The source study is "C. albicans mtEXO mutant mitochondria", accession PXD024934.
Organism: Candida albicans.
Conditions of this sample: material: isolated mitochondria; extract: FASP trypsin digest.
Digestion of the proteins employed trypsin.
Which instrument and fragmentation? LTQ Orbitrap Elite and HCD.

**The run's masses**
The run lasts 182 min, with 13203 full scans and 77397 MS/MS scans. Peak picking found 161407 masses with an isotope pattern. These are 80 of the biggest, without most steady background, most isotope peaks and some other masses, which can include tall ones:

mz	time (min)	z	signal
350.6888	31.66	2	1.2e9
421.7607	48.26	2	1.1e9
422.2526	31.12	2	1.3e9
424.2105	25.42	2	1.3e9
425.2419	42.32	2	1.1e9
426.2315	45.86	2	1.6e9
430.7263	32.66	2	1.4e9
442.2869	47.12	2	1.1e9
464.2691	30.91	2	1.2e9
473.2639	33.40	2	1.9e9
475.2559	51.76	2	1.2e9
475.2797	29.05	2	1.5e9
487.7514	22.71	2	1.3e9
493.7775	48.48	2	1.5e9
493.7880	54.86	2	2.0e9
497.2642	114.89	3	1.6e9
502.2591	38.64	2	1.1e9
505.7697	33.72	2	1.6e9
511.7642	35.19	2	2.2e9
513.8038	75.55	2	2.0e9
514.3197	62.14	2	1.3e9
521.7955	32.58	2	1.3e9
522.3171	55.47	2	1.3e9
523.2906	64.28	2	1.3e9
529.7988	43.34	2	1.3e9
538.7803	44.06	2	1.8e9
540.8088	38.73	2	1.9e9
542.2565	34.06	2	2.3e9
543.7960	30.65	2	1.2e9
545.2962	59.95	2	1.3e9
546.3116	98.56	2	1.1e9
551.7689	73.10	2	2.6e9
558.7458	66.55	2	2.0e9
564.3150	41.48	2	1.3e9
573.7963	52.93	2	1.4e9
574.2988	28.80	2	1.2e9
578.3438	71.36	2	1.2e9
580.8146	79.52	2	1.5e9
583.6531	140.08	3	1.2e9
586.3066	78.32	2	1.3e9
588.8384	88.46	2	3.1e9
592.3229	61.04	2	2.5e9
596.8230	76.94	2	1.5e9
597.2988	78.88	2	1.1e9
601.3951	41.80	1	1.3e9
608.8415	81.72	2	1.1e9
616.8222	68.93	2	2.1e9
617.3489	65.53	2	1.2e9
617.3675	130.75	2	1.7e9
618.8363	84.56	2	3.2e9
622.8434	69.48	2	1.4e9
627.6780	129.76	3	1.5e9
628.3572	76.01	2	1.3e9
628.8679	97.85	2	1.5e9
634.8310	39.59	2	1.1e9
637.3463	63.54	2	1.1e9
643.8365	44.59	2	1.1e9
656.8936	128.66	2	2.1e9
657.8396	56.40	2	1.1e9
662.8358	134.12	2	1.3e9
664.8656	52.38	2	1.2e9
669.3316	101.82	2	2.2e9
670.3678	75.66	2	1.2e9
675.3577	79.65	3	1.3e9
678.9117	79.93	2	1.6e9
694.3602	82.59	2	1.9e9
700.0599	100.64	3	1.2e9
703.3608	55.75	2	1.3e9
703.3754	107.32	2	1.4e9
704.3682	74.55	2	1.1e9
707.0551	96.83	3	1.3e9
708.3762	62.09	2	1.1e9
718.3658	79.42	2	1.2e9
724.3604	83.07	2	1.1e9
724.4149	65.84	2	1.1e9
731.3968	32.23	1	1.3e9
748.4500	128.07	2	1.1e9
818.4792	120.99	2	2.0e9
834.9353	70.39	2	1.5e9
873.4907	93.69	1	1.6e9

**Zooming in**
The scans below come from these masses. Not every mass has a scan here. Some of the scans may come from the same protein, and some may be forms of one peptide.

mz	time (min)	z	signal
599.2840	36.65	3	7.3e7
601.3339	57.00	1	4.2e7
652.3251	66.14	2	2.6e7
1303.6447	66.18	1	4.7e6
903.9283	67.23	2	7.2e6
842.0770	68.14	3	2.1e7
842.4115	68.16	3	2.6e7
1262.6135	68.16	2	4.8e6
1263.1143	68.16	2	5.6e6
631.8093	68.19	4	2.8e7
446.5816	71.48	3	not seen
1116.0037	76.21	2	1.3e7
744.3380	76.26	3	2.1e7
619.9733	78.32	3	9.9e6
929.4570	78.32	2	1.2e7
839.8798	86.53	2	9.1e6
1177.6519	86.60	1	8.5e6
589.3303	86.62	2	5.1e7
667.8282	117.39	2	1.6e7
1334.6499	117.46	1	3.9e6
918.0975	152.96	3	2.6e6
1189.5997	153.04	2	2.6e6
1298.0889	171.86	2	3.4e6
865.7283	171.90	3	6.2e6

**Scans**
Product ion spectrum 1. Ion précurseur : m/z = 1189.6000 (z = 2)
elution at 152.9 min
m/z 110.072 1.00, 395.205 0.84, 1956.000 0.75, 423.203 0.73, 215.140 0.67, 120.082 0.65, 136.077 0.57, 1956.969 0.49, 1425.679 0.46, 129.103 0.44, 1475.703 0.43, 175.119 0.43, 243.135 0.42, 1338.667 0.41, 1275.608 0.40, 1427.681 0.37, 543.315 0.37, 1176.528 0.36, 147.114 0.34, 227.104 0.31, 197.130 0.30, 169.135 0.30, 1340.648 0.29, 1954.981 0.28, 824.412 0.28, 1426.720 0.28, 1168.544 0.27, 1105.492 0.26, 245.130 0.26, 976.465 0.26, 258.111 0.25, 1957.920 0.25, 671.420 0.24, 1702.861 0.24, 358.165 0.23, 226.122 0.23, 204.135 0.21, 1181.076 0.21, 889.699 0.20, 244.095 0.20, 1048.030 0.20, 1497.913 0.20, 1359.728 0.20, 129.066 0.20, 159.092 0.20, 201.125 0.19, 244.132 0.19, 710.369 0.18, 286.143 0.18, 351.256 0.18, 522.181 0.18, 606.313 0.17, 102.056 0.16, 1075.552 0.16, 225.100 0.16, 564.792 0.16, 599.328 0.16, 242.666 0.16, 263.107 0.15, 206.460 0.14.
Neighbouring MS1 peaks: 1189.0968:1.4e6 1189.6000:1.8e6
ID: GLDHPAFTLSGLC[Carbamidomethyl]AIGGIMGYAR at M+1 90%
Protein: TMEM14-domain-containing protein (CAALFM_CR04730WA, A0A1D8PST6)
Fragment assignments:
m/z 110.072 1.00 "imm(H)", 395.205 0.84 "a4", 1956.000 0.75 "y19 iso1", 423.203 0.73 "b4", 215.140 0.67 "?", 120.082 0.65 "imm(F)", 136.077 0.57 "imm(Y)", 1956.969 0.49 "?", 1425.679 0.46 "y14", 129.103 0.44 "?", 1475.703 0.43 "?", 175.119 0.43 "y1", 243.135 0.42 "?", 1338.667 0.41 "y13", 1275.608 0.40 "?", 1427.681 0.37 "?", 543.315 0.37 "?", 1176.528 0.36 "?", 147.114 0.34 "?", 227.104 0.31 "?", 197.130 0.30 "?", 169.135 0.30 "?", 1340.648 0.29 "?", 1954.981 0.28 "y19", 824.412 0.28 "y8", 1426.720 0.28 "?", 1168.544 0.27 "y11", 1105.492 0.26 "?", 245.130 0.26 "?", 976.465 0.26 "?", 258.111 0.25 "?", 1957.920 0.25 "?", 671.420 0.24 "?", 1702.861 0.24 "?", 358.165 0.23 "?", 226.122 0.23 "?", 204.135 0.21 "?", 1181.076 0.21 "?", 889.699 0.20 "?", 244.095 0.20 "?", 1048.030 0.20 "?", 1497.913 0.20 "?", 1359.728 0.20 "?", 129.066 0.20 "?", 159.092 0.20 "?", 201.125 0.19 "?", 244.132 0.19 "?", 710.369 0.18 "y6", 286.143 0.18 "b3", 351.256 0.18 "?", 522.181 0.18 "?", 606.313 0.17 "?", 102.056 0.16 "?", 1075.552 0.16 "?", 225.100 0.16 "?", 564.792 0.16 "?", 599.328 0.16 "?", 242.666 0.16 "?", 263.107 0.15 "?", 206.460 0.14 "?".

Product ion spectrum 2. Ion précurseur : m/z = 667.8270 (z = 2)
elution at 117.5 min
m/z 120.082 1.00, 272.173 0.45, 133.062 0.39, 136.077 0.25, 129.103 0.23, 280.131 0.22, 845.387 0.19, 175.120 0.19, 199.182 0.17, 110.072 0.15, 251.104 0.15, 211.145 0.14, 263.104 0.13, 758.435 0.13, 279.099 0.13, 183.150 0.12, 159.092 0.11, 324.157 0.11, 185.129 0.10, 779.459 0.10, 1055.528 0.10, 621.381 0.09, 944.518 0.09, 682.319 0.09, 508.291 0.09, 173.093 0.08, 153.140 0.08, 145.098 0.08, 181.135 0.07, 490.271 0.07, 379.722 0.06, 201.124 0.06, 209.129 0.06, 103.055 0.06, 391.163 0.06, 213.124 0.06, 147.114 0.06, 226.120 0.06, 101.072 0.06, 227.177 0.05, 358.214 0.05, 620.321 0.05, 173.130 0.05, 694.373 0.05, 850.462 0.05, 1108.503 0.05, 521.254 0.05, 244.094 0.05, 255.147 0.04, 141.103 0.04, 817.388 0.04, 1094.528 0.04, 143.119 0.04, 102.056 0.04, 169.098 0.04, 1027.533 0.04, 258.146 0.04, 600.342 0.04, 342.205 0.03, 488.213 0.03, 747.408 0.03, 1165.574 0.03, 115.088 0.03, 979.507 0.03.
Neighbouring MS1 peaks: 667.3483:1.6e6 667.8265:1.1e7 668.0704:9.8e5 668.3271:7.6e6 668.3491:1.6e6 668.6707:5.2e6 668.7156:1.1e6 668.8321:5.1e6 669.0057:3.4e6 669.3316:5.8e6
ID: KYNEFYPLFN 90%
Protein: TMEM14-domain-containing protein (CAALFM_CR04730WA, A0A1D8PST6)
Fragment assignments:
m/z 120.082 1.00 "imm(F)", 272.173 0.45 "?", 133.062 0.39 "y1", 136.077 0.25 "imm(Y)", 129.103 0.23 "?", 280.131 0.22 "y2", 845.387 0.19 "b6", 175.120 0.19 "?", 199.182 0.17 "?", 110.072 0.15 "?", 251.104 0.15 "?", 211.145 0.14 "?", 263.104 0.13 "y2-NH3", 758.435 0.13 "?", 279.099 0.13 "?", 183.150 0.12 "?", 159.092 0.11 "?", 324.157 0.11 "?", 185.129 0.10 "?", 779.459 0.10 "?", 1055.528 0.10 "b8", 621.381 0.09 "?", 944.518 0.09 "?", 682.319 0.09 "b5", 508.291 0.09 "?", 173.093 0.08 "?", 153.140 0.08 "?", 145.098 0.08 "?", 181.135 0.07 "?", 490.271 0.07 "y4", 379.722 0.06 "?", 201.124 0.06 "?", 209.129 0.06 "?", 103.055 0.06 "?", 391.163 0.06 "int. NEF", 213.124 0.06 "?", 147.114 0.06 "?", 226.120 0.06 "?", 101.072 0.06 "?", 227.177 0.05 "?", 358.214 0.05 "int. PLF", 620.321 0.05 "?", 173.130 0.05 "?", 694.373 0.05 "?", 850.462 0.05 "?", 1108.503 0.05 "?", 521.254 0.05 "?", 244.094 0.05 "?", 255.147 0.04 "?", 141.103 0.04 "?", 817.388 0.04 "a6", 1094.528 0.04 "?", 143.119 0.04 "?", 102.056 0.04 "imm(E)", 169.098 0.04 "?", 1027.533 0.04 "a8", 258.146 0.04 "?", 600.342 0.04 "?", 342.205 0.03 "?", 488.213 0.03 "?", 747.408 0.03 "?", 1165.574 0.03 "?", 115.088 0.03 "?", 979.507 0.03 "?".

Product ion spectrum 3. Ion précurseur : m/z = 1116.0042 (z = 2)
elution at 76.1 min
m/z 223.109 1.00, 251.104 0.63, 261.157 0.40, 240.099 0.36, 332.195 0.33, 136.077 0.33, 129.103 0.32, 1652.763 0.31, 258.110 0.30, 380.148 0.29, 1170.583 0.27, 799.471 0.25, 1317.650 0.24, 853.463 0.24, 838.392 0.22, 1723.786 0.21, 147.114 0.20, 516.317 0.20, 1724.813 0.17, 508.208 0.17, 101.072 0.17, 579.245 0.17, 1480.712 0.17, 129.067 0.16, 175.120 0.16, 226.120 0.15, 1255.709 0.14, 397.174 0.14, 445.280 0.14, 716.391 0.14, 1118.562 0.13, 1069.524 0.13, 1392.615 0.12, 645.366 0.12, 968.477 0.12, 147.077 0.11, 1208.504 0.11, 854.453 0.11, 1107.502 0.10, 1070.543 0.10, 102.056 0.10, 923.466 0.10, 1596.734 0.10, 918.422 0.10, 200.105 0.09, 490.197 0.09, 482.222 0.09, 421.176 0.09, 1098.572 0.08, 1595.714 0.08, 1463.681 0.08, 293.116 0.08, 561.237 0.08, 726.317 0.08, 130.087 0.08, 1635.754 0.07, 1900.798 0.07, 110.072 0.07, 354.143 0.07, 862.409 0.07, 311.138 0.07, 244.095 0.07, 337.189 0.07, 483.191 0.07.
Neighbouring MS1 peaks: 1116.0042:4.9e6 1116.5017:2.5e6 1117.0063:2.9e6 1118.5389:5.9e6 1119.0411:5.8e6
ID: SYEQAGDYFTTDHAEALANK 99%
Protein: Uncharacterized protein (CAALFM_CR01350CA, Q5A9E7)
Fragment assignments:
m/z 223.109 1.00 "a2", 251.104 0.63 "b2", 261.157 0.40 "y2", 240.099 0.36 "int. EQ-H2O", 332.195 0.33 "y3", 136.077 0.33 "imm(Y)", 129.103 0.32 "y1-H2O", 1652.763 0.31 "y15", 258.110 0.30 "int. EQ", 380.148 0.29 "b3", 1170.583 0.27 "y11", 799.471 0.25 "?", 1317.650 0.24 "y12", 853.463 0.24 "y8", 838.392 0.22 "?", 1723.786 0.21 "y16", 147.114 0.20 "y1", 516.317 0.20 "y5", 1724.813 0.17 "?", 508.208 0.17 "b4", 101.072 0.17 "imm(Q)", 579.245 0.17 "b5", 1480.712 0.17 "y13", 129.067 0.16 "int. AG", 175.120 0.16 "?", 226.120 0.15 "?", 1255.709 0.14 "?", 397.174 0.14 "?", 445.280 0.14 "y4", 716.391 0.14 "y7", 1118.562 0.13 "?", 1069.524 0.13 "y10", 1392.615 0.12 "?", 645.366 0.12 "y6", 968.477 0.12 "y9", 147.077 0.11 "?", 1208.504 0.11 "?", 854.453 0.11 "?", 1107.502 0.10 "prec-NH3(2+)", 1070.543 0.10 "?", 102.056 0.10 "imm(E)", 923.466 0.10 "?", 1596.734 0.10 "?", 918.422 0.10 "?", 200.105 0.09 "int. QA", 490.197 0.09 "b4-H2O", 482.222 0.09 "?", 421.176 0.09 "int. YEQ", 1098.572 0.08 "?", 1595.714 0.08 "?", 1463.681 0.08 "y13-NH3", 293.116 0.08 "int. YE", 561.237 0.08 "b5-H2O", 726.317 0.08 "?", 130.087 0.08 "y1-NH3", 1635.754 0.07 "y15-NH3", 1900.798 0.07 "?", 110.072 0.07 "imm(H)", 354.143 0.07 "int. TDH", 862.409 0.07 "y16(2+)", 311.138 0.07 "int. YF", 244.095 0.07 "int. AGD", 337.189 0.07 "?", 483.191 0.07 "int. GDYF".

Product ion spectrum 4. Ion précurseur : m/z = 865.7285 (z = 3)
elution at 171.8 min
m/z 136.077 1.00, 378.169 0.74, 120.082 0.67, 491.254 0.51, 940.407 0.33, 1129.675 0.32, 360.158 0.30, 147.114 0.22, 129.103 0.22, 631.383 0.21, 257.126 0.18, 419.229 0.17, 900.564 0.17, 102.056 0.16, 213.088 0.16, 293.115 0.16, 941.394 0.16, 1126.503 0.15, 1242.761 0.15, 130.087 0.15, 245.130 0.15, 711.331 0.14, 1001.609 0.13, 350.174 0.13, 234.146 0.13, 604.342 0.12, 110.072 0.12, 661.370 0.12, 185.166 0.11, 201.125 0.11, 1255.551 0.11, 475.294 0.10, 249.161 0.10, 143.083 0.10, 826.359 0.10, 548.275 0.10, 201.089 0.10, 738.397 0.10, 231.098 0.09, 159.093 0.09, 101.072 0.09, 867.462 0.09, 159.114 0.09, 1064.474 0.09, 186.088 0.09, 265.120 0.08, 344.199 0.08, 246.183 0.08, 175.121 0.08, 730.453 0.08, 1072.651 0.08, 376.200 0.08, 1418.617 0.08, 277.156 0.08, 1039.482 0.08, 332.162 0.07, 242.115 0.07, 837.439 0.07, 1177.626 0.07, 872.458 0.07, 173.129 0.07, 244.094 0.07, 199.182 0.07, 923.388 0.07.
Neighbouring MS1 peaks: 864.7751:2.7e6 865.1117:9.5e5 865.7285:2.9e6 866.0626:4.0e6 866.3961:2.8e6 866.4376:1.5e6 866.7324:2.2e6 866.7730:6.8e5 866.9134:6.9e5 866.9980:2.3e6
ID: AANFTMDLAELYESVNDYENASK 99%
Protein: Uncharacterized protein (CAALFM_CR01350CA, Q5A9E7)
Fragment assignments:
m/z 136.077 1.00 "imm(Y)", 378.169 0.74 "?", 120.082 0.67 "imm(F)", 491.254 0.51 "?", 940.407 0.33 "y8", 1129.675 0.32 "?", 360.158 0.30 "int. MDL", 147.114 0.22 "y1", 129.103 0.22 "y1-H2O", 631.383 0.21 "?", 257.126 0.18 "b3", 419.229 0.17 "y4", 900.564 0.17 "?", 102.056 0.16 "imm(E)", 213.088 0.16 "?", 293.115 0.16 "?", 941.394 0.16 "?", 1126.503 0.15 "y10", 1242.761 0.15 "?", 130.087 0.15 "y1-NH3", 245.130 0.15 "?", 711.331 0.14 "y6", 1001.609 0.13 "?", 350.174 0.13 "?", 234.146 0.13 "y2", 604.342 0.12 "?", 110.072 0.12 "?", 661.370 0.12 "?", 185.166 0.11 "?", 201.125 0.11 "?", 1255.551 0.11 "y11", 475.294 0.10 "?", 249.161 0.10 "?", 143.083 0.10 "b2", 826.359 0.10 "y7", 548.275 0.10 "y5", 201.089 0.10 "?", 738.397 0.10 "?", 231.098 0.09 "?", 159.093 0.09 "?", 101.072 0.09 "?", 867.462 0.09 "?", 159.114 0.09 "?", 1064.474 0.09 "b10", 186.088 0.09 "?", 265.120 0.08 "?", 344.199 0.08 "?", 246.183 0.08 "?", 175.121 0.08 "?", 730.453 0.08 "?", 1072.651 0.08 "?", 376.200 0.08 "?", 1418.617 0.08 "y12", 277.156 0.08 "?", 1039.482 0.08 "y9", 332.162 0.07 "?", 242.115 0.07 "?", 837.439 0.07 "?", 1177.626 0.07 "?", 872.458 0.07 "?", 173.129 0.07 "?", 244.094 0.07 "?", 199.182 0.07 "?", 923.388 0.07 "y8-NH3".

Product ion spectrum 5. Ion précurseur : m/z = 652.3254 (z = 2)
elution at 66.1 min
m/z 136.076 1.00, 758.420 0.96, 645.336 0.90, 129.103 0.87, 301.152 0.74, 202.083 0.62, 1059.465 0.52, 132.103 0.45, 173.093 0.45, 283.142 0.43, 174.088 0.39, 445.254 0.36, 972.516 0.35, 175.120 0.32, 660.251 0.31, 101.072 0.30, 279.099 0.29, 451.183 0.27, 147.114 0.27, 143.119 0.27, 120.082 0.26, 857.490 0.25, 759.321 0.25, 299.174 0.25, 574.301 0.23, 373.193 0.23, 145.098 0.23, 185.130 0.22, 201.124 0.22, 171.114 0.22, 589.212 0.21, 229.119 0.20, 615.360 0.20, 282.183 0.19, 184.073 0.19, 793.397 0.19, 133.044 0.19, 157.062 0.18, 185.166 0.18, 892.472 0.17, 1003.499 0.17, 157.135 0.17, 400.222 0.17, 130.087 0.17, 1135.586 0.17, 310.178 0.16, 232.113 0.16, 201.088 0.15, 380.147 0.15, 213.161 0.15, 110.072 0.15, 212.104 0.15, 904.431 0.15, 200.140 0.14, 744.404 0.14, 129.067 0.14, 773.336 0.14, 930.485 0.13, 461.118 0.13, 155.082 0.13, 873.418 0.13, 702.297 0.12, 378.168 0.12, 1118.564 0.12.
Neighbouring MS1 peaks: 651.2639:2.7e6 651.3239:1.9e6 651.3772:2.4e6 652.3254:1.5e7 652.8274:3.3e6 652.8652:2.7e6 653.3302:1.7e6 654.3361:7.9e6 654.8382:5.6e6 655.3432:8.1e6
ID: NSVVAKDDDDLL 90%
Protein: Uncharacterized protein (CAALFM_CR01350CA, Q5A9E7)
Fragment assignments:
m/z 136.076 1.00 "?", 758.420 0.96 "?", 645.336 0.90 "?", 129.103 0.87 "?", 301.152 0.74 "b3", 202.083 0.62 "b2", 1059.465 0.52 "b10", 132.103 0.45 "y1", 173.093 0.45 "?", 283.142 0.43 "b3-H2O", 174.088 0.39 "a2", 445.254 0.36 "?", 972.516 0.35 "?", 175.120 0.32 "?", 660.251 0.31 "?", 101.072 0.30 "?", 279.099 0.29 "?", 451.183 0.27 "?", 147.114 0.27 "?", 143.119 0.27 "?", 120.082 0.26 "?", 857.490 0.25 "?", 759.321 0.25 "?", 299.174 0.25 "?", 574.301 0.23 "?", 373.193 0.23 "?", 145.098 0.23 "?", 185.130 0.22 "?", 201.124 0.22 "?", 171.114 0.22 "?", 589.212 0.21 "?", 229.119 0.20 "?", 615.360 0.20 "?", 282.183 0.19 "?", 184.073 0.19 "b2-H2O", 793.397 0.19 "?", 133.044 0.19 "?", 157.062 0.18 "?", 185.166 0.18 "?", 892.472 0.17 "?", 1003.499 0.17 "y9", 157.135 0.17 "?", 400.222 0.17 "b4", 130.087 0.17 "?", 1135.586 0.17 "?", 310.178 0.16 "?", 232.113 0.16 "?", 201.088 0.15 "?", 380.147 0.15 "?", 213.161 0.15 "?", 110.072 0.15 "?", 212.104 0.15 "?", 904.431 0.15 "y8", 200.140 0.14 "?", 744.404 0.14 "?", 129.067 0.14 "?", 773.336 0.14 "?", 930.485 0.13 "?", 461.118 0.13 "int. DDDD", 155.082 0.13 "?", 873.418 0.13 "?", 702.297 0.12 "?", 378.168 0.12 "?", 1118.564 0.12 "?".
Another precursor seems to contribute: IASTWEGIQAAR, 2+, precursor 651.85. Ions: 175.120 = y1, 185.130 = b2, 445.254 = y4, 615.360 = y6, 744.404 = y7, 930.485 = y8, 1118.564 = y10

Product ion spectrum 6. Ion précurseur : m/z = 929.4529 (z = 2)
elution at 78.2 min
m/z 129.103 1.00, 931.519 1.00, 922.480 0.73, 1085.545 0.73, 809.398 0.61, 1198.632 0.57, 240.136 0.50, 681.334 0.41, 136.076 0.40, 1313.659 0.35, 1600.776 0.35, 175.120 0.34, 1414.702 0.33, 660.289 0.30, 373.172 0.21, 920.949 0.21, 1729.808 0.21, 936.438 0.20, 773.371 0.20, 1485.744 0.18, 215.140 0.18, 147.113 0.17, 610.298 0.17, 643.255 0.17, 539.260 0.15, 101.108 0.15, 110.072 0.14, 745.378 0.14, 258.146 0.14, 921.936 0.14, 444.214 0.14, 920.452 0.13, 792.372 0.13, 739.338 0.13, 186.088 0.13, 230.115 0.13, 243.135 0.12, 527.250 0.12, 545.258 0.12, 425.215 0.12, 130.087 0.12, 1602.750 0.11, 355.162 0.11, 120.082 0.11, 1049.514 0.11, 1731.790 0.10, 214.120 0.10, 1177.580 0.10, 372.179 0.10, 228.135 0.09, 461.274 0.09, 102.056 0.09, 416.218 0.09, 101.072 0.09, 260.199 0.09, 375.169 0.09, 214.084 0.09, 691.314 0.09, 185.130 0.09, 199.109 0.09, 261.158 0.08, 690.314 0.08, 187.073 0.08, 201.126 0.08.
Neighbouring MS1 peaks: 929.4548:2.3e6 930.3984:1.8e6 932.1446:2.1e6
ID: KEDATDLYIQAANSYR 90%
Protein: Uncharacterized protein (CAALFM_CR01350CA, Q5A9E7)
Fragment assignments:
m/z 129.103 1.00 "?", 931.519 1.00 "?", 922.480 0.73 "y8", 1085.545 0.73 "y9", 809.398 0.61 "y7", 1198.632 0.57 "y10", 240.136 0.50 "b2-H2O", 681.334 0.41 "y6", 136.076 0.40 "imm(Y)", 1313.659 0.35 "y11", 1600.776 0.35 "y14", 175.120 0.34 "y1", 1414.702 0.33 "y12", 660.289 0.30 "b6", 373.172 0.21 "b3", 920.949 0.21 "prec-NH3(2+)", 1729.808 0.21 "y15", 936.438 0.20 "b8", 773.371 0.20 "b7", 1485.744 0.18 "y13", 215.140 0.18 "?", 147.113 0.17 "?", 610.298 0.17 "y5", 643.255 0.17 "b6-NH3", 539.260 0.15 "y4", 101.108 0.15 "a1", 110.072 0.14 "?", 745.378 0.14 "a7", 258.146 0.14 "b2", 921.936 0.14 "?", 444.214 0.14 "b4", 920.452 0.13 "prec-H2O(2+)", 792.372 0.13 "y7-NH3", 739.338 0.13 "?", 186.088 0.13 "int. AN", 230.115 0.13 "?", 243.135 0.12 "?", 527.250 0.12 "b5-H2O", 545.258 0.12 "b5", 425.215 0.12 "y3", 130.087 0.12 "?", 1602.750 0.11 "?", 355.162 0.11 "b3-H2O", 120.082 0.11 "?", 1049.514 0.11 "b9", 1731.790 0.10 "?", 214.120 0.10 "?", 1177.580 0.10 "b10", 372.179 0.10 "?", 228.135 0.09 "?", 461.274 0.09 "?", 102.056 0.09 "imm(E)", 416.218 0.09 "a4", 101.072 0.09 "imm(Q)", 260.199 0.09 "?", 375.169 0.09 "?", 214.084 0.09 "?", 691.314 0.09 "?", 185.130 0.09 "?", 199.109 0.09 "?", 261.158 0.08 "?", 690.314 0.08 "?", 187.073 0.08 "int. DA", 201.126 0.08 "?".

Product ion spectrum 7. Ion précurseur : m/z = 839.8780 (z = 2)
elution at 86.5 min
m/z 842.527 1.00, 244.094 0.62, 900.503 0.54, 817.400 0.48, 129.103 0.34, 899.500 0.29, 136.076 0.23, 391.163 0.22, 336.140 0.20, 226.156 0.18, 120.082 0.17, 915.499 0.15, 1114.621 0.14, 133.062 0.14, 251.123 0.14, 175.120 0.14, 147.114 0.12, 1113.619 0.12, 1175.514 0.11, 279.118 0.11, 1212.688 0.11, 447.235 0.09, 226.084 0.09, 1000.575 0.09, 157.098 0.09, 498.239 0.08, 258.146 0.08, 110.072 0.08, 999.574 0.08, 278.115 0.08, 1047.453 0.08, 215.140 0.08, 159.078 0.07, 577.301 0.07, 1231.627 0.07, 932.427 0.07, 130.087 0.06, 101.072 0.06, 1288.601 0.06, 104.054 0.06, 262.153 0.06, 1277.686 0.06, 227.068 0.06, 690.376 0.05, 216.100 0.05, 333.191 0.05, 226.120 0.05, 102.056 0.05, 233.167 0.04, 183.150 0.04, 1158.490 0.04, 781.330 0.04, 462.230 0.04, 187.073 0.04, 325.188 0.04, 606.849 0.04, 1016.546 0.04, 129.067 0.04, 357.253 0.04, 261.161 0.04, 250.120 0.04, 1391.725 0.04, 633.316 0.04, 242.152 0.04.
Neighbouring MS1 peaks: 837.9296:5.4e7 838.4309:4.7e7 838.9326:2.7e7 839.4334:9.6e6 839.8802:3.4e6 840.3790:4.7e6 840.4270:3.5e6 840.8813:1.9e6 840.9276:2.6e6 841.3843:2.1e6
ID: DQFLQDDPSWGQSR 99%
Protein: Uncharacterized protein (CAALFM_CR01350CA, Q5A9E7)
Fragment assignments:
m/z 842.527 1.00 "?", 244.094 0.62 "b2", 900.503 0.54 "?", 817.400 0.48 "y7", 129.103 0.34 "?", 899.500 0.29 "?", 136.076 0.23 "?", 391.163 0.22 "b3", 336.140 0.20 "?", 226.156 0.18 "?", 120.082 0.17 "imm(F)", 915.499 0.15 "?", 1114.621 0.14 "?", 133.062 0.14 "?", 251.123 0.14 "?", 175.120 0.14 "y1", 147.114 0.12 "?", 1113.619 0.12 "?", 1175.514 0.11 "y10", 279.118 0.11 "?", 1212.688 0.11 "?", 447.235 0.09 "y4", 226.084 0.09 "b2-H2O", 1000.575 0.09 "?", 157.098 0.09 "?", 498.239 0.08 "?", 258.146 0.08 "?", 110.072 0.08 "?", 999.574 0.08 "?", 278.115 0.08 "?", 1047.453 0.08 "y9", 215.140 0.08 "?", 159.078 0.07 "?", 577.301 0.07 "?", 1231.627 0.07 "?", 932.427 0.07 "y8", 130.087 0.06 "?", 101.072 0.06 "imm(Q)", 1288.601 0.06 "y11", 104.054 0.06 "?", 262.153 0.06 "y2", 1277.686 0.06 "?", 227.068 0.06 "b2-NH3", 690.376 0.05 "?", 216.100 0.05 "a2", 333.191 0.05 "?", 226.120 0.05 "?", 102.056 0.05 "?", 233.167 0.04 "?", 183.150 0.04 "?", 1158.490 0.04 "y10-NH3", 781.330 0.04 "?", 462.230 0.04 "?", 187.073 0.04 "?", 325.188 0.04 "?", 606.849 0.04 "?", 1016.546 0.04 "?", 129.067 0.04 "?", 357.253 0.04 "?", 261.161 0.04 "?", 250.120 0.04 "?", 1391.725 0.04 "?", 633.316 0.04 "y5", 242.152 0.04 "?".
Another precursor seems to contribute: MFGLGGTTPQISSQQK, 2+, precursor 840.43. Ions: 147.114 = y1, 279.118 = b2, 336.140 = b3, 577.301 = y5, 915.499 = y8, 1016.546 = y9, 1231.627 = y12

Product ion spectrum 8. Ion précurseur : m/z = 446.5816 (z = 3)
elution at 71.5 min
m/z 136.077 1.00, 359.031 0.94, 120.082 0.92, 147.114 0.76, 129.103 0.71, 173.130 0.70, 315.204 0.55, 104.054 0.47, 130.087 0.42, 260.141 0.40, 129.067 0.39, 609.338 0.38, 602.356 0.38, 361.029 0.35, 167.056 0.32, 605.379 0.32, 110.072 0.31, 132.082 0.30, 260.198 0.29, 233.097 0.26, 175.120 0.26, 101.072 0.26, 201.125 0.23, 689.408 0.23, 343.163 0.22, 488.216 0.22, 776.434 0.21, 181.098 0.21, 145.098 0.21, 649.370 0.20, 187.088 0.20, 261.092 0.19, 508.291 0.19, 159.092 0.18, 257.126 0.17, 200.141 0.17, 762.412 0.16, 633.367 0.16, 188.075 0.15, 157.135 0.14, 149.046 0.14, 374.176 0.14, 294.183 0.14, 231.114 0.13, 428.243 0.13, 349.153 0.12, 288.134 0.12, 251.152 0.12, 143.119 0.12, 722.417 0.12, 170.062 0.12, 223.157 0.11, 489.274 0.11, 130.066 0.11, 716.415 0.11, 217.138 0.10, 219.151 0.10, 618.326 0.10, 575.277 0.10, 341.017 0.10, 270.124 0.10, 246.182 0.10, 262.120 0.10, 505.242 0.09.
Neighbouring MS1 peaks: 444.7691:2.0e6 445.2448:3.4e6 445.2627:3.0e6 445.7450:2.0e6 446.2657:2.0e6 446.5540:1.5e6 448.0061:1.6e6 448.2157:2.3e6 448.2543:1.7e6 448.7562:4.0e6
ID: KDFNLAGAQFVK 90%
Protein: Uncharacterized protein (CAALFM_CR01350CA, Q5A9E7)
Fragment assignments:
m/z 136.077 1.00 "?", 359.031 0.94 "?", 120.082 0.92 "imm(F)", 147.114 0.76 "y1", 129.103 0.71 "y1-H2O", 173.130 0.70 "?", 315.204 0.55 "?", 104.054 0.47 "?", 130.087 0.42 "y1-NH3", 260.141 0.40 "?", 129.067 0.39 "?", 609.338 0.38 "?", 602.356 0.38 "?", 361.029 0.35 "?", 167.056 0.32 "?", 605.379 0.32 "?", 110.072 0.31 "?", 132.082 0.30 "?", 260.198 0.29 "?", 233.097 0.26 "?", 175.120 0.26 "?", 101.072 0.26 "imm(Q)", 201.125 0.23 "?", 689.408 0.23 "?", 343.163 0.22 "?", 488.216 0.22 "b4-NH3", 776.434 0.21 "?", 181.098 0.21 "?", 145.098 0.21 "?", 649.370 0.20 "y6", 187.088 0.20 "?", 261.092 0.19 "?", 508.291 0.19 "?", 159.092 0.18 "?", 257.126 0.17 "?", 200.141 0.17 "?", 762.412 0.16 "?", 633.367 0.16 "?", 188.075 0.15 "?", 157.135 0.14 "?", 149.046 0.14 "?", 374.176 0.14 "b3-NH3", 294.183 0.14 "?", 231.114 0.13 "?", 428.243 0.13 "?", 349.153 0.12 "?", 288.134 0.12 "?", 251.152 0.12 "?", 143.119 0.12 "?", 722.417 0.12 "?", 170.062 0.12 "?", 223.157 0.11 "?", 489.274 0.11 "?", 130.066 0.11 "?", 716.415 0.11 "?", 217.138 0.10 "?", 219.151 0.10 "?", 618.326 0.10 "b5", 575.277 0.10 "?", 341.017 0.10 "?", 270.124 0.10 "?", 246.182 0.10 "y2", 262.120 0.10 "?", 505.242 0.09 "b4".

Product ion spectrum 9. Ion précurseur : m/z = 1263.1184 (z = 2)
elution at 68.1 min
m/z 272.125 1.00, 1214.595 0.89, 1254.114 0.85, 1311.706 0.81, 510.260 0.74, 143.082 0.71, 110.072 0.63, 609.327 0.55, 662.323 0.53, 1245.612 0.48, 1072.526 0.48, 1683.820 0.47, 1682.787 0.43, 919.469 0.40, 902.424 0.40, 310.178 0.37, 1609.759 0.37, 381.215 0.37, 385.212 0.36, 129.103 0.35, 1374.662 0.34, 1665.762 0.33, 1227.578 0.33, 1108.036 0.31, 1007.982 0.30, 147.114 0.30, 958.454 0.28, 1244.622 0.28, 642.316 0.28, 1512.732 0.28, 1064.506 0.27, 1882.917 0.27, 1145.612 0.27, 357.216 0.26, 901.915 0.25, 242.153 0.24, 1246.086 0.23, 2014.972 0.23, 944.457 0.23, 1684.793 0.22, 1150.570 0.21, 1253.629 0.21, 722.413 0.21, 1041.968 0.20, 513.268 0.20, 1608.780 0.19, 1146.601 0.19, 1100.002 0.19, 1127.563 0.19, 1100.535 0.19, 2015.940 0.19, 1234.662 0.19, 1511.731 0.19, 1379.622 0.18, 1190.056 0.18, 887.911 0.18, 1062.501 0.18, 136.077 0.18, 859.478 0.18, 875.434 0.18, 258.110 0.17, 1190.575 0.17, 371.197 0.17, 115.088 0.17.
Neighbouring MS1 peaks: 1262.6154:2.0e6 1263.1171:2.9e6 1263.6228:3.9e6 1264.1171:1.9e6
ID: AAEIQESLGNHNDTANHLVEAYK at M+1 99%
Protein: Uncharacterized protein (CAALFM_CR01350CA, Q5A9E7)
Fragment assignments:
m/z 272.125 1.00 "b3", 1214.595 0.89 "?", 1254.114 0.85 "prec-NH3(2+)", 1311.706 0.81 "?", 510.260 0.74 "y4", 143.082 0.71 "b2", 110.072 0.63 "imm(H)", 609.327 0.55 "y5", 662.323 0.53 "?", 1245.612 0.48 "?", 1072.526 0.48 "b20(2+)", 1683.820 0.47 "?", 1682.787 0.43 "y15", 919.469 0.40 "?", 902.424 0.40 "b17(2+) iso1", 310.178 0.37 "y2", 1609.759 0.37 "?", 381.215 0.37 "y3", 385.212 0.36 "b4", 129.103 0.35 "y1-H2O", 1374.662 0.34 "y12", 1665.762 0.33 "b16", 1227.578 0.33 "?", 1108.036 0.31 "b21(2+)", 1007.982 0.30 "b19(2+)", 147.114 0.30 "y1", 958.454 0.28 "b18(2+)", 1244.622 0.28 "?", 642.316 0.28 "b6", 1512.732 0.28 "y13 iso1", 1064.506 0.27 "?", 1882.917 0.27 "y17", 1145.612 0.27 "y10", 357.216 0.26 "a4", 901.915 0.25 "b17(2+)", 242.153 0.24 "int. IQ", 1246.086 0.23 "?", 2014.972 0.23 "b19", 944.457 0.23 "?", 1684.793 0.22 "?", 1150.570 0.21 "b11", 1253.629 0.21 "prec-H2O(2+)", 722.413 0.21 "y6", 1041.968 0.20 "?", 513.268 0.20 "b5", 1608.780 0.19 "?", 1146.601 0.19 "?", 1100.002 0.19 "?", 1127.563 0.19 "?", 1100.535 0.19 "?", 2015.940 0.19 "?", 1234.662 0.19 "?", 1511.731 0.19 "y13", 1379.622 0.18 "b13", 1190.056 0.18 "?", 887.911 0.18 "?", 1062.501 0.18 "?", 136.077 0.18 "imm(Y)", 859.478 0.18 "y7", 875.434 0.18 "?", 258.110 0.17 "int. QE", 1190.575 0.17 "?", 371.197 0.17 "int. EIQ", 115.088 0.17 "a2".

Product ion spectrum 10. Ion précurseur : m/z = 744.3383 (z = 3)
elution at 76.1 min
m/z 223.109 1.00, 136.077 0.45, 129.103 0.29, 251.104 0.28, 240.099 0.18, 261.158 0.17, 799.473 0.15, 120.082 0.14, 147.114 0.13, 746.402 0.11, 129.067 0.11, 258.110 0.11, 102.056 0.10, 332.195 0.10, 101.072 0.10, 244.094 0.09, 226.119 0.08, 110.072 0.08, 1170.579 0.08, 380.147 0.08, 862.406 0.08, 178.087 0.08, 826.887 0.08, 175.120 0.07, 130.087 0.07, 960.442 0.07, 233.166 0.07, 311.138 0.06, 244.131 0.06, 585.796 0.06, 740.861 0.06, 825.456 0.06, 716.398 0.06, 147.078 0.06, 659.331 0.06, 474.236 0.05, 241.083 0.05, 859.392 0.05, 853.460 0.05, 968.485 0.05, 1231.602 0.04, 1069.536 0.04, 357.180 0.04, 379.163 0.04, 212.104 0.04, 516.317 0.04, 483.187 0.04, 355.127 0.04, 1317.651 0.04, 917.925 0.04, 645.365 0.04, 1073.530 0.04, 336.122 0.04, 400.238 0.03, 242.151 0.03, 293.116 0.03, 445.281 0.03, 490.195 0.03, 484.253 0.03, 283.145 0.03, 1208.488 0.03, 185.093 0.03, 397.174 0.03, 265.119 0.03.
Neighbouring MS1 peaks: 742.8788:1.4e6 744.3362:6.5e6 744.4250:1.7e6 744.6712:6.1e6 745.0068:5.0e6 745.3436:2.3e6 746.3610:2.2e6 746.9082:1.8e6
Same neutral mass as scan 3, at another charge and at about the same time. Shared peaks include that scan's y6, y7, y8, y9, y10, y11, y12 and y16(2+).
ID: SYEQAGDYFTTDHAEALANK 99%
Protein: Uncharacterized protein (CAALFM_CR01350CA, Q5A9E7)
Fragment assignments:
m/z 223.109 1.00 "a2", 136.077 0.45 "imm(Y)", 129.103 0.29 "y1-H2O", 251.104 0.28 "b2", 240.099 0.18 "int. EQ-H2O", 261.158 0.17 "y2", 799.473 0.15 "?", 120.082 0.14 "imm(F)", 147.114 0.13 "y1", 746.402 0.11 "?", 129.067 0.11 "int. AG", 258.110 0.11 "int. EQ", 102.056 0.10 "imm(E)", 332.195 0.10 "y3", 101.072 0.10 "imm(Q)", 244.094 0.09 "int. AGD", 226.119 0.08 "?", 110.072 0.08 "imm(H)", 1170.579 0.08 "y11", 380.147 0.08 "b3", 862.406 0.08 "y16(2+)", 178.087 0.08 "?", 826.887 0.08 "y15(2+)", 175.120 0.07 "?", 130.087 0.07 "y1-NH3", 960.442 0.07 "?", 233.166 0.07 "?", 311.138 0.06 "int. YF", 244.131 0.06 "y2-NH3", 585.796 0.06 "y11(2+)", 740.861 0.06 "y13(2+)", 825.456 0.06 "?", 716.398 0.06 "y7", 147.078 0.06 "?", 659.331 0.06 "y12(2+)", 474.236 0.05 "?", 241.083 0.05 "?", 859.392 0.05 "?", 853.460 0.05 "y8", 968.485 0.05 "y9", 1231.602 0.04 "?", 1069.536 0.04 "y10", 357.180 0.04 "?", 379.163 0.04 "?", 212.104 0.04 "?", 516.317 0.04 "y5", 483.187 0.04 "int. GDYF", 355.127 0.04 "?", 1317.651 0.04 "y12", 917.925 0.04 "y17-NH3(2+)", 645.365 0.04 "y6", 1073.530 0.04 "?", 336.122 0.04 "int. GDY", 400.238 0.03 "?", 242.151 0.03 "?", 293.116 0.03 "int. YE", 445.281 0.03 "y4", 490.195 0.03 "b4-H2O", 484.253 0.03 "?", 283.145 0.03 "int. YF-CO", 1208.488 0.03 "?", 185.093 0.03 "?", 397.174 0.03 "?", 265.119 0.03 "int. YE-CO".

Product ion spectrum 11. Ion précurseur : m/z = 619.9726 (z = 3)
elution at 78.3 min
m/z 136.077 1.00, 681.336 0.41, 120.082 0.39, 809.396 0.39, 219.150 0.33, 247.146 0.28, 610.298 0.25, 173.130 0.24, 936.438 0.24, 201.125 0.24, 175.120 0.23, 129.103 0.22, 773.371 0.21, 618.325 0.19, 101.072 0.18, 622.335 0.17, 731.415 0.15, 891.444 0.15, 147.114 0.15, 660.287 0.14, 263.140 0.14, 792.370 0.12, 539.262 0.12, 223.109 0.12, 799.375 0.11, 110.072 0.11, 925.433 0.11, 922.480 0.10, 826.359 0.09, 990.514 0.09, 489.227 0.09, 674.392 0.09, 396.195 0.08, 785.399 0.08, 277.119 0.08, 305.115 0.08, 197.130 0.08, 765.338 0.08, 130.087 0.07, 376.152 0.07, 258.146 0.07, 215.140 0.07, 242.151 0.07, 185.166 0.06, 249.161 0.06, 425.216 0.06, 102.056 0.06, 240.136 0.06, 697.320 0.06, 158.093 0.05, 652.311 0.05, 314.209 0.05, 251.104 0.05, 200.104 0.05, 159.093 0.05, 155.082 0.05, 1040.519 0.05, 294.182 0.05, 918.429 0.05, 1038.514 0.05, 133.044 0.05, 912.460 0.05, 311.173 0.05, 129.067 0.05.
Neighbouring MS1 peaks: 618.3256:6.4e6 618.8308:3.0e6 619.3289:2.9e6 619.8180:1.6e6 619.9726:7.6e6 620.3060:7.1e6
Same neutral mass as scan 6, in a different charge state and at about the same time. Recurring here: scan 6's b8, y1, y3, y4, y5, y6, y7 and y8.
ID: KEDATDLYIQAANSYR 99%
Protein: Uncharacterized protein (CAALFM_CR01350CA, Q5A9E7)
Fragment assignments:
m/z 136.077 1.00 "imm(Y)", 681.336 0.41 "y6", 120.082 0.39 "?", 809.396 0.39 "y7", 219.150 0.33 "?", 247.146 0.28 "?", 610.298 0.25 "y5", 173.130 0.24 "?", 936.438 0.24 "b8", 201.125 0.24 "?", 175.120 0.23 "y1", 129.103 0.22 "?", 773.371 0.21 "b7", 618.325 0.19 "?", 101.072 0.18 "imm(Q)", 622.335 0.17 "?", 731.415 0.15 "?", 891.444 0.15 "?", 147.114 0.15 "?", 660.287 0.14 "b6", 263.140 0.14 "?", 792.370 0.12 "y7-NH3", 539.262 0.12 "y4", 223.109 0.12 "int. SY-CO", 799.375 0.11 "?", 110.072 0.11 "?", 925.433 0.11 "?", 922.480 0.10 "y8", 826.359 0.09 "?", 990.514 0.09 "?", 489.227 0.09 "?", 674.392 0.09 "?", 396.195 0.08 "y7-H2O(2+)", 785.399 0.08 "?", 277.119 0.08 "?", 305.115 0.08 "?", 197.130 0.08 "?", 765.338 0.08 "?", 130.087 0.07 "?", 376.152 0.07 "?", 258.146 0.07 "b2", 215.140 0.07 "?", 242.151 0.07 "int. IQ", 185.166 0.06 "?", 249.161 0.06 "?", 425.216 0.06 "y3", 102.056 0.06 "imm(E)", 240.136 0.06 "b2-H2O", 697.320 0.06 "?", 158.093 0.05 "y1-NH3", 652.311 0.05 "?", 314.209 0.05 "?", 251.104 0.05 "int. SY", 200.104 0.05 "int. QA", 159.093 0.05 "?", 155.082 0.05 "?", 1040.519 0.05 "?", 294.182 0.05 "?", 918.429 0.05 "b8-H2O", 1038.514 0.05 "?", 133.044 0.05 "?", 912.460 0.05 "?", 311.173 0.05 "?", 129.067 0.05 "?".
Another precursor seems to contribute: VFVC[Carbamidomethyl]GPPGLYK, 2+, precursor 618.83. Ions: 147.114 = y1, 247.146 = b2, 674.392 = y6, 731.415 = y7, 891.444 = y8, 990.514 = y9

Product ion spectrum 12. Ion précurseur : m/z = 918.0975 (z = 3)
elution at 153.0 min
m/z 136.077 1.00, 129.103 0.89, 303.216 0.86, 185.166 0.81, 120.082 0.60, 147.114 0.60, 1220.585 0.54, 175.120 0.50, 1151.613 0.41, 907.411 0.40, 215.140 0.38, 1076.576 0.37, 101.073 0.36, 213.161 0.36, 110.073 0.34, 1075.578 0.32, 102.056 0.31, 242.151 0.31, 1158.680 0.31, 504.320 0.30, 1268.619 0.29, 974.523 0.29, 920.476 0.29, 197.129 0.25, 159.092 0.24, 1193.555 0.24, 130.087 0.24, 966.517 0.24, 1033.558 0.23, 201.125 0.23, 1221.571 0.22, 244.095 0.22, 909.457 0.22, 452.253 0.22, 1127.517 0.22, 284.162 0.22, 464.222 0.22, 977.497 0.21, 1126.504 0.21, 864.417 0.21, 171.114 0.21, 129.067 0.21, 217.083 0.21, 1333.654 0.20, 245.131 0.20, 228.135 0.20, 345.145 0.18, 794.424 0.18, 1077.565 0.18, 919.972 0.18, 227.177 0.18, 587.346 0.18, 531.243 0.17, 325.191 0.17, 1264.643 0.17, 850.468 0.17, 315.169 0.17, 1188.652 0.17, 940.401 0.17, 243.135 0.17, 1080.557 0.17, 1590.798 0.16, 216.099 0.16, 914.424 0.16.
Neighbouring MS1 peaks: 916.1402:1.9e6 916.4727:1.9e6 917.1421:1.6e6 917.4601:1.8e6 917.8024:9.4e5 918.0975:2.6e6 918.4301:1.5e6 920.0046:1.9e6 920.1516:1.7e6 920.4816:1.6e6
ID: RAANFTMDLAELYESVNDYENASK at M+1 80%
Protein: Uncharacterized protein (CAALFM_CR01350CA, Q5A9E7), if the peptide is right
Fragment assignments:
m/z 136.077 1.00 "imm(Y)", 129.103 0.89 "y1-H2O", 303.216 0.86 "?", 185.166 0.81 "?", 120.082 0.60 "imm(F)", 147.114 0.60 "y1", 1220.585 0.54 "b11", 175.120 0.50 "?", 1151.613 0.41 "?", 907.411 0.40 "b8", 215.140 0.38 "?", 1076.576 0.37 "?", 101.073 0.36 "?", 213.161 0.36 "?", 110.073 0.34 "?", 1075.578 0.32 "?", 102.056 0.31 "imm(E)", 242.151 0.31 "?", 1158.680 0.31 "?", 504.320 0.30 "?", 1268.619 0.29 "?", 974.523 0.29 "?", 920.476 0.29 "?", 197.129 0.25 "?", 159.092 0.24 "?", 1193.555 0.24 "?", 130.087 0.24 "y1-NH3", 966.517 0.24 "?", 1033.558 0.23 "?", 201.125 0.23 "?", 1221.571 0.22 "?", 244.095 0.22 "?", 909.457 0.22 "?", 452.253 0.22 "?", 1127.517 0.22 "y10 iso1", 284.162 0.22 "?", 464.222 0.22 "?", 977.497 0.21 "?", 1126.504 0.21 "y10", 864.417 0.21 "?", 171.114 0.21 "?", 129.067 0.21 "?", 217.083 0.21 "?", 1333.654 0.20 "b12", 245.131 0.20 "?", 228.135 0.20 "?", 345.145 0.18 "?", 794.424 0.18 "?", 1077.565 0.18 "?", 919.972 0.18 "?", 227.177 0.18 "?", 587.346 0.18 "?", 531.243 0.17 "y5-NH3", 325.191 0.17 "?", 1264.643 0.17 "?", 850.468 0.17 "?", 315.169 0.17 "?", 1188.652 0.17 "?", 940.401 0.17 "y8", 243.135 0.17 "?", 1080.557 0.17 "?", 1590.798 0.16 "?", 216.099 0.16 "?", 914.424 0.16 "y16-NH3(2+)".

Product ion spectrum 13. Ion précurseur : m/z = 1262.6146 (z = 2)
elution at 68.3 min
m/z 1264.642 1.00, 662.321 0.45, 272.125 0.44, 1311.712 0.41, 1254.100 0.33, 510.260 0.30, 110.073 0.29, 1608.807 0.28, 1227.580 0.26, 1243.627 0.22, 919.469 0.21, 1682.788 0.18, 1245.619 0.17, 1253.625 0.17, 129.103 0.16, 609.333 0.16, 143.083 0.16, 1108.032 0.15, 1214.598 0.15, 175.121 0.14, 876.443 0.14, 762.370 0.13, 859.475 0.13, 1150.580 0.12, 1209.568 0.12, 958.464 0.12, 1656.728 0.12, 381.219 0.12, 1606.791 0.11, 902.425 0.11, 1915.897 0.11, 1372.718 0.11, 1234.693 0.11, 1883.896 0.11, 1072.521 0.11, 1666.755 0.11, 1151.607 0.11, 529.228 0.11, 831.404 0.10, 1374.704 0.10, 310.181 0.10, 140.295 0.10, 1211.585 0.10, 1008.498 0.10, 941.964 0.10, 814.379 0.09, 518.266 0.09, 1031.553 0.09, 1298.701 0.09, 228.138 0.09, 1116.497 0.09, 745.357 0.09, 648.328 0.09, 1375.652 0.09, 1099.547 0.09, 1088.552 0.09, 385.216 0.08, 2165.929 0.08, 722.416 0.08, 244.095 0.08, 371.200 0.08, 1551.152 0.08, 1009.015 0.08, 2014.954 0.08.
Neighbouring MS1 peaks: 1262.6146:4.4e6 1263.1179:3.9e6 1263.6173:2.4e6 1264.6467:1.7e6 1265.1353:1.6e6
ID: AAEIQESLGNHNDTANHLVEAYK 99%
Protein: Uncharacterized protein (CAALFM_CR01350CA, Q5A9E7)
Fragment assignments:
m/z 1264.642 1.00 "?", 662.321 0.45 "?", 272.125 0.44 "b3", 1311.712 0.41 "?", 1254.100 0.33 "prec-NH3(2+)", 510.260 0.30 "y4", 110.073 0.29 "imm(H)", 1608.807 0.28 "?", 1227.580 0.26 "?", 1243.627 0.22 "y11-NH3", 919.469 0.21 "?", 1682.788 0.18 "y15", 1245.619 0.17 "?", 1253.625 0.17 "prec-H2O(2+)", 129.103 0.16 "y1-H2O", 609.333 0.16 "y5", 143.083 0.16 "b2", 1108.032 0.15 "b21(2+)", 1214.598 0.15 "?", 175.121 0.14 "?", 876.443 0.14 "?", 762.370 0.13 "?", 859.475 0.13 "y7", 1150.580 0.12 "b11", 1209.568 0.12 "?", 958.464 0.12 "b18(2+)", 1656.728 0.12 "?", 381.219 0.12 "y3", 1606.791 0.11 "?", 902.425 0.11 "?", 1915.897 0.11 "b18", 1372.718 0.11 "?", 1234.693 0.11 "?", 1883.896 0.11 "?", 1072.521 0.11 "b20(2+)", 1666.755 0.11 "?", 1151.607 0.11 "?", 529.228 0.11 "?", 831.404 0.10 "?", 1374.704 0.10 "y12", 310.181 0.10 "y2", 140.295 0.10 "?", 1211.585 0.10 "?", 1008.498 0.10 "?", 941.964 0.10 "y17(2+)", 814.379 0.09 "?", 518.266 0.09 "?", 1031.553 0.09 "?", 1298.701 0.09 "?", 228.138 0.09 "?", 1116.497 0.09 "?", 745.357 0.09 "?", 648.328 0.09 "?", 1375.652 0.09 "?", 1099.547 0.09 "?", 1088.552 0.09 "?", 385.216 0.08 "b4", 2165.929 0.08 "?", 722.416 0.08 "y6", 244.095 0.08 "?", 371.200 0.08 "?", 1551.152 0.08 "?", 1009.015 0.08 "?", 2014.954 0.08 "b19".

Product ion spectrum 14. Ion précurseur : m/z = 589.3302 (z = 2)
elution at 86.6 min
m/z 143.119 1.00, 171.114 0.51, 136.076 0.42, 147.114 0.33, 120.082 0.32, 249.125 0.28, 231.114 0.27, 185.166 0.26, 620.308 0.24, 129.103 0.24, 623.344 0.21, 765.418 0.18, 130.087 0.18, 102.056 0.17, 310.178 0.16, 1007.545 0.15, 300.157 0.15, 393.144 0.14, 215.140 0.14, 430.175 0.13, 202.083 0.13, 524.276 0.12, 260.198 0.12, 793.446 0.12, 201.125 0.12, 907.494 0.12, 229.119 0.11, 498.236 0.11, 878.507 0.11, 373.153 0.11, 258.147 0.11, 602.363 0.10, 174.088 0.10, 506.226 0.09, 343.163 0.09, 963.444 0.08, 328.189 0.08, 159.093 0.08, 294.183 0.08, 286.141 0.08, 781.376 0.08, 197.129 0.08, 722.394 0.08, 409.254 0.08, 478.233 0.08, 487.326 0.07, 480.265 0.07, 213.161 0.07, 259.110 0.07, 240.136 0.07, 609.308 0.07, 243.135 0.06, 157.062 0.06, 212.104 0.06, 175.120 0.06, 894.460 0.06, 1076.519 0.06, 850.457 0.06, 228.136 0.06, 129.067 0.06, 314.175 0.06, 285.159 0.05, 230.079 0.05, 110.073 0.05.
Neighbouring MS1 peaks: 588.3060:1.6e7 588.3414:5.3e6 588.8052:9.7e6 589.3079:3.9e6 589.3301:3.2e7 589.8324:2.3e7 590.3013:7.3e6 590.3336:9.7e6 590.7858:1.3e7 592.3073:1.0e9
ID: AVELYDNIIK 99%
Protein: Uncharacterized protein (CAALFM_CR01350CA, Q5A9E7)
Fragment assignments:
m/z 143.119 1.00 "a2", 171.114 0.51 "b2", 136.076 0.42 "imm(Y)", 147.114 0.33 "y1", 120.082 0.32 "?", 249.125 0.28 "?", 231.114 0.27 "?", 185.166 0.26 "?", 620.308 0.24 "?", 129.103 0.24 "y1-H2O", 623.344 0.21 "?", 765.418 0.18 "y6", 130.087 0.18 "y1-NH3", 102.056 0.17 "imm(E)", 310.178 0.16 "?", 1007.545 0.15 "y8", 300.157 0.15 "b3", 393.144 0.14 "int. YDN", 215.140 0.14 "?", 430.175 0.13 "?", 202.083 0.13 "?", 524.276 0.12 "?", 260.198 0.12 "y2", 793.446 0.12 "?", 201.125 0.12 "?", 907.494 0.12 "?", 229.119 0.11 "?", 498.236 0.11 "?", 878.507 0.11 "y7", 373.153 0.11 "?", 258.147 0.11 "?", 602.363 0.10 "?", 174.088 0.10 "?", 506.226 0.09 "int. LYDN", 343.163 0.09 "int. DNI", 963.444 0.08 "?", 328.189 0.08 "?", 159.093 0.08 "?", 294.183 0.08 "?", 286.141 0.08 "?", 781.376 0.08 "?", 197.129 0.08 "?", 722.394 0.08 "?", 409.254 0.08 "?", 478.233 0.08 "?", 487.326 0.07 "y4", 480.265 0.07 "?", 213.161 0.07 "?", 259.110 0.07 "?", 240.136 0.07 "?", 609.308 0.07 "?", 243.135 0.06 "?", 157.062 0.06 "?", 212.104 0.06 "?", 175.120 0.06 "?", 894.460 0.06 "?", 1076.519 0.06 "?", 850.457 0.06 "?", 228.136 0.06 "?", 129.067 0.06 "?", 314.175 0.06 "?", 285.159 0.05 "?", 230.079 0.05 "?", 110.073 0.05 "?".

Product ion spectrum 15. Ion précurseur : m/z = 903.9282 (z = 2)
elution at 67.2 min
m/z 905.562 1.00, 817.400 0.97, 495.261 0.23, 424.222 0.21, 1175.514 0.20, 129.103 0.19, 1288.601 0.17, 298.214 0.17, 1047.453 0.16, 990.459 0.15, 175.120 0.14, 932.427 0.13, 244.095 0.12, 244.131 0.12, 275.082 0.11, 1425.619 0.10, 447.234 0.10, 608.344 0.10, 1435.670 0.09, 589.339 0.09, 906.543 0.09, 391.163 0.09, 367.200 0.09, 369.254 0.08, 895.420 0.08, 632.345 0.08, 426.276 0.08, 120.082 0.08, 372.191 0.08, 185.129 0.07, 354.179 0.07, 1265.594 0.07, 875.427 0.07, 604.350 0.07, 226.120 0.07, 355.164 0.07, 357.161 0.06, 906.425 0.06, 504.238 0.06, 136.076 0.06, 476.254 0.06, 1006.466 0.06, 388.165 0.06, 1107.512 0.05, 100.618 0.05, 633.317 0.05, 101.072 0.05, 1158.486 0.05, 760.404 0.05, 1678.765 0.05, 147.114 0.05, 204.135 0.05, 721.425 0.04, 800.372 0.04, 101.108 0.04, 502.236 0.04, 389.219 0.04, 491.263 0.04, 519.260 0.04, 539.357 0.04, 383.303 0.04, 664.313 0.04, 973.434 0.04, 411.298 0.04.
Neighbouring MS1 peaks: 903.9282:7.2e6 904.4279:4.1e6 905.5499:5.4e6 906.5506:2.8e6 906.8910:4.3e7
Against scan 7, the neutral mass is about 128.10 Da heavier. The peaks in common include that scan's y1, y4, y5, y7, y8, y9, y10 and y11. Shifted by that mass: scan 7's b2 to 372.191 (b3 here), b3 to 519.260 (b4 here).
ID: KDQFLQDDPSWGQSR 99%
Protein: Uncharacterized protein (CAALFM_CR01350CA, Q5A9E7)
Fragment assignments:
m/z 905.562 1.00 "?", 817.400 0.97 "y7", 495.261 0.23 "?", 424.222 0.21 "?", 1175.514 0.20 "y10", 129.103 0.19 "?", 1288.601 0.17 "y11", 298.214 0.17 "?", 1047.453 0.16 "y9", 990.459 0.15 "b8", 175.120 0.14 "y1", 932.427 0.13 "y8", 244.095 0.12 "int. DQ", 244.131 0.12 "b2", 275.082 0.11 "?", 1425.619 0.10 "?", 447.234 0.10 "y4", 608.344 0.10 "?", 1435.670 0.09 "y12", 589.339 0.09 "?", 906.543 0.09 "?", 391.163 0.09 "int. DQF", 367.200 0.09 "?", 369.254 0.08 "?", 895.420 0.08 "prec-NH3(2+)", 632.345 0.08 "b5", 426.276 0.08 "?", 120.082 0.08 "imm(F)", 372.191 0.08 "b3", 185.129 0.07 "?", 354.179 0.07 "b3-H2O", 1265.594 0.07 "?", 875.427 0.07 "b7", 604.350 0.07 "a5", 226.120 0.07 "b2-H2O", 355.164 0.07 "b3-NH3", 357.161 0.06 "?", 906.425 0.06 "?", 504.238 0.06 "?", 136.076 0.06 "?", 476.254 0.06 "?", 1006.466 0.06 "?", 388.165 0.06 "?", 1107.512 0.05 "?", 100.618 0.05 "?", 633.317 0.05 "y5", 101.072 0.05 "imm(Q)", 1158.486 0.05 "y10-NH3", 760.404 0.05 "b6", 1678.765 0.05 "y14", 147.114 0.05 "?", 204.135 0.05 "?", 721.425 0.04 "?", 800.372 0.04 "y7-NH3", 101.108 0.04 "a1", 502.236 0.04 "b4-NH3", 389.219 0.04 "int. QFL", 491.263 0.04 "a4", 519.260 0.04 "b4", 539.357 0.04 "?", 383.303 0.04 "?", 664.313 0.04 "?", 973.434 0.04 "b8-NH3", 411.298 0.04 "?".

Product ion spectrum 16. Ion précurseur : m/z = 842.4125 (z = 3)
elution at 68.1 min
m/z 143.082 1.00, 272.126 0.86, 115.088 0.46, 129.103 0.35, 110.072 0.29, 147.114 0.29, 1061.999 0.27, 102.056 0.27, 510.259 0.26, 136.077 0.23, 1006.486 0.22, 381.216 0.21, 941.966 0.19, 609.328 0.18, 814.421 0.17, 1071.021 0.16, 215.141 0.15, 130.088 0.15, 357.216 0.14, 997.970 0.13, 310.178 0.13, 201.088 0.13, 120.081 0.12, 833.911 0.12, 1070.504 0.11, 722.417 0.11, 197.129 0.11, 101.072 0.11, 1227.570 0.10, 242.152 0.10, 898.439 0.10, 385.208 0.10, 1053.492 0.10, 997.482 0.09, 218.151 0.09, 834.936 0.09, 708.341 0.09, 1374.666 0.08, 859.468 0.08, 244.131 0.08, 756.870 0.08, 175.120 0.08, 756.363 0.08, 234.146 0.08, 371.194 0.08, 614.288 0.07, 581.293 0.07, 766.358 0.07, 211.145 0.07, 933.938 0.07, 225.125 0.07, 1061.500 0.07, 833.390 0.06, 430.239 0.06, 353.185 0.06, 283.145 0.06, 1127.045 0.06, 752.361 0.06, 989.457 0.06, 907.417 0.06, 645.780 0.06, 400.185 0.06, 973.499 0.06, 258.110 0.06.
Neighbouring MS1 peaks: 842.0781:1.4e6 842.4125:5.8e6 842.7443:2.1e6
ID: AAEIQESLGNHNDTANHLVEAYK at M+1 99%
Protein: Uncharacterized protein (CAALFM_CR01350CA, Q5A9E7)
Fragment assignments:
m/z 143.082 1.00 "b2", 272.126 0.86 "b3", 115.088 0.46 "a2", 129.103 0.35 "y1-H2O", 110.072 0.29 "imm(H)", 147.114 0.29 "y1", 1061.999 0.27 "y19-NH3(2+)", 102.056 0.27 "imm(E)", 510.259 0.26 "y4", 136.077 0.23 "imm(Y)", 1006.486 0.22 "y18(2+)", 381.216 0.21 "y3", 941.966 0.19 "y17(2+)", 609.328 0.18 "y5", 814.421 0.17 "?", 1071.021 0.16 "?", 215.141 0.15 "?", 130.088 0.15 "y1-NH3", 357.216 0.14 "a4", 997.970 0.13 "y18-NH3(2+)", 310.178 0.13 "y2", 201.088 0.13 "int. AE", 120.081 0.12 "?", 833.911 0.12 "?", 1070.504 0.11 "y19(2+)", 722.417 0.11 "y6", 197.129 0.11 "?", 101.072 0.11 "imm(Q)", 1227.570 0.10 "?", 242.152 0.10 "int. IQ", 898.439 0.10 "y16(2+)", 385.208 0.10 "b4", 1053.492 0.10 "?", 997.482 0.09 "y18-H2O(2+)", 218.151 0.09 "?", 834.936 0.09 "?", 708.341 0.09 "?", 1374.666 0.08 "y12", 859.468 0.08 "y7", 244.131 0.08 "a3", 756.870 0.08 "y13(2+) iso1", 175.120 0.08 "?", 756.363 0.08 "y13(2+)", 234.146 0.08 "?", 371.194 0.08 "int. EIQ", 614.288 0.07 "?", 581.293 0.07 "?", 766.358 0.07 "?", 211.145 0.07 "?", 933.938 0.07 "?", 225.125 0.07 "?", 1061.500 0.07 "y19-H2O(2+)", 833.390 0.06 "b16(2+)", 430.239 0.06 "y7(2+)", 353.185 0.06 "int. EIQ-H2O", 283.145 0.06 "?", 1127.045 0.06 "y20(2+)", 752.361 0.06 "?", 989.457 0.06 "?", 907.417 0.06 "?", 645.780 0.06 "?", 400.185 0.06 "?", 973.499 0.06 "y8", 258.110 0.06 "int. QE".

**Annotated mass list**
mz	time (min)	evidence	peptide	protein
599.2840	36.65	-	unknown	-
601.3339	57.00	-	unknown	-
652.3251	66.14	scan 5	NSVVAKDDDDLL	Uncharacterized protein (Q5A9E7)
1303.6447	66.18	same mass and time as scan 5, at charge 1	NSVVAKDDDDLL	Uncharacterized protein (Q5A9E7)
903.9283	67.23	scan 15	KDQFLQDDPSWGQSR	Uncharacterized protein (Q5A9E7)
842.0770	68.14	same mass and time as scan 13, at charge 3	AAEIQESLGNHNDTANHLVEAYK	Uncharacterized protein (Q5A9E7)
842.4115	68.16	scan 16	AAEIQESLGNHNDTANHLVEAYK at M+1	Uncharacterized protein (Q5A9E7)
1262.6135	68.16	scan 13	AAEIQESLGNHNDTANHLVEAYK	Uncharacterized protein (Q5A9E7)
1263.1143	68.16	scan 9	AAEIQESLGNHNDTANHLVEAYK at M+1	Uncharacterized protein (Q5A9E7)
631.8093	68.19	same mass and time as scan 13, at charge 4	AAEIQESLGNHNDTANHLVEAYK	Uncharacterized protein (Q5A9E7)
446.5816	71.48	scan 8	KDFNLAGAQFVK	Uncharacterized protein (Q5A9E7)
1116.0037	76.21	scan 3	SYEQAGDYFTTDHAEALANK	Uncharacterized protein (Q5A9E7)
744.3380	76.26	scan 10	SYEQAGDYFTTDHAEALANK	Uncharacterized protein (Q5A9E7)
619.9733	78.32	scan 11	KEDATDLYIQAANSYR	Uncharacterized protein (Q5A9E7)
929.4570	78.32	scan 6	KEDATDLYIQAANSYR	Uncharacterized protein (Q5A9E7)
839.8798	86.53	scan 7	DQFLQDDPSWGQSR	Uncharacterized protein (Q5A9E7)
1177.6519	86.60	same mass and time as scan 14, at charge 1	AVELYDNIIK	Uncharacterized protein (Q5A9E7)
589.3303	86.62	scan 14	AVELYDNIIK	Uncharacterized protein (Q5A9E7)
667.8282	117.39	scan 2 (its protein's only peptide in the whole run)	KYNEFYPLFN	TMEM14-domain-containing protein (A0A1D8PST6) (rests on one peptide)
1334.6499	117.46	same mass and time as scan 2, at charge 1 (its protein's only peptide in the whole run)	KYNEFYPLFN	TMEM14-domain-containing protein (A0A1D8PST6) (rests on one peptide)
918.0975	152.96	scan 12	RAANFTMDLAELYESVNDYENASK at M+1 (uncertain)	Uncharacterized protein (Q5A9E7), if the peptide is right
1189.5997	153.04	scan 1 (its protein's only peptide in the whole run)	GLDHPAFTLSGLC[Carbamidomethyl]AIGGIMGYAR at M+1	TMEM14-domain-containing protein (A0A1D8PST6) (rests on one peptide)
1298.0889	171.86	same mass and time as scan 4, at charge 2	AANFTMDLAELYESVNDYENASK	Uncharacterized protein (Q5A9E7)
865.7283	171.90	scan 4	AANFTMDLAELYESVNDYENASK	Uncharacterized protein (Q5A9E7)

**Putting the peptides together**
- Scans 1 and 2: 2 peptides of TMEM14-domain-containing protein (CAALFM_CR04730WA, A0A1D8PST6). These scans cover residues 2-24 and 101-110 of its 110 residues.
- Scans 3, 4, 5, 6, 7, 8, 9, 10, 11, 13, 14, 15 and 16: 9 peptides of Uncharacterized protein (CAALFM_CR01350CA, Q5A9E7). These scans cover residues 34-49, 52-86, 117-159, 177-186, 222-236 and 282-293 of its 293 residues. Scan 12 may belong here too.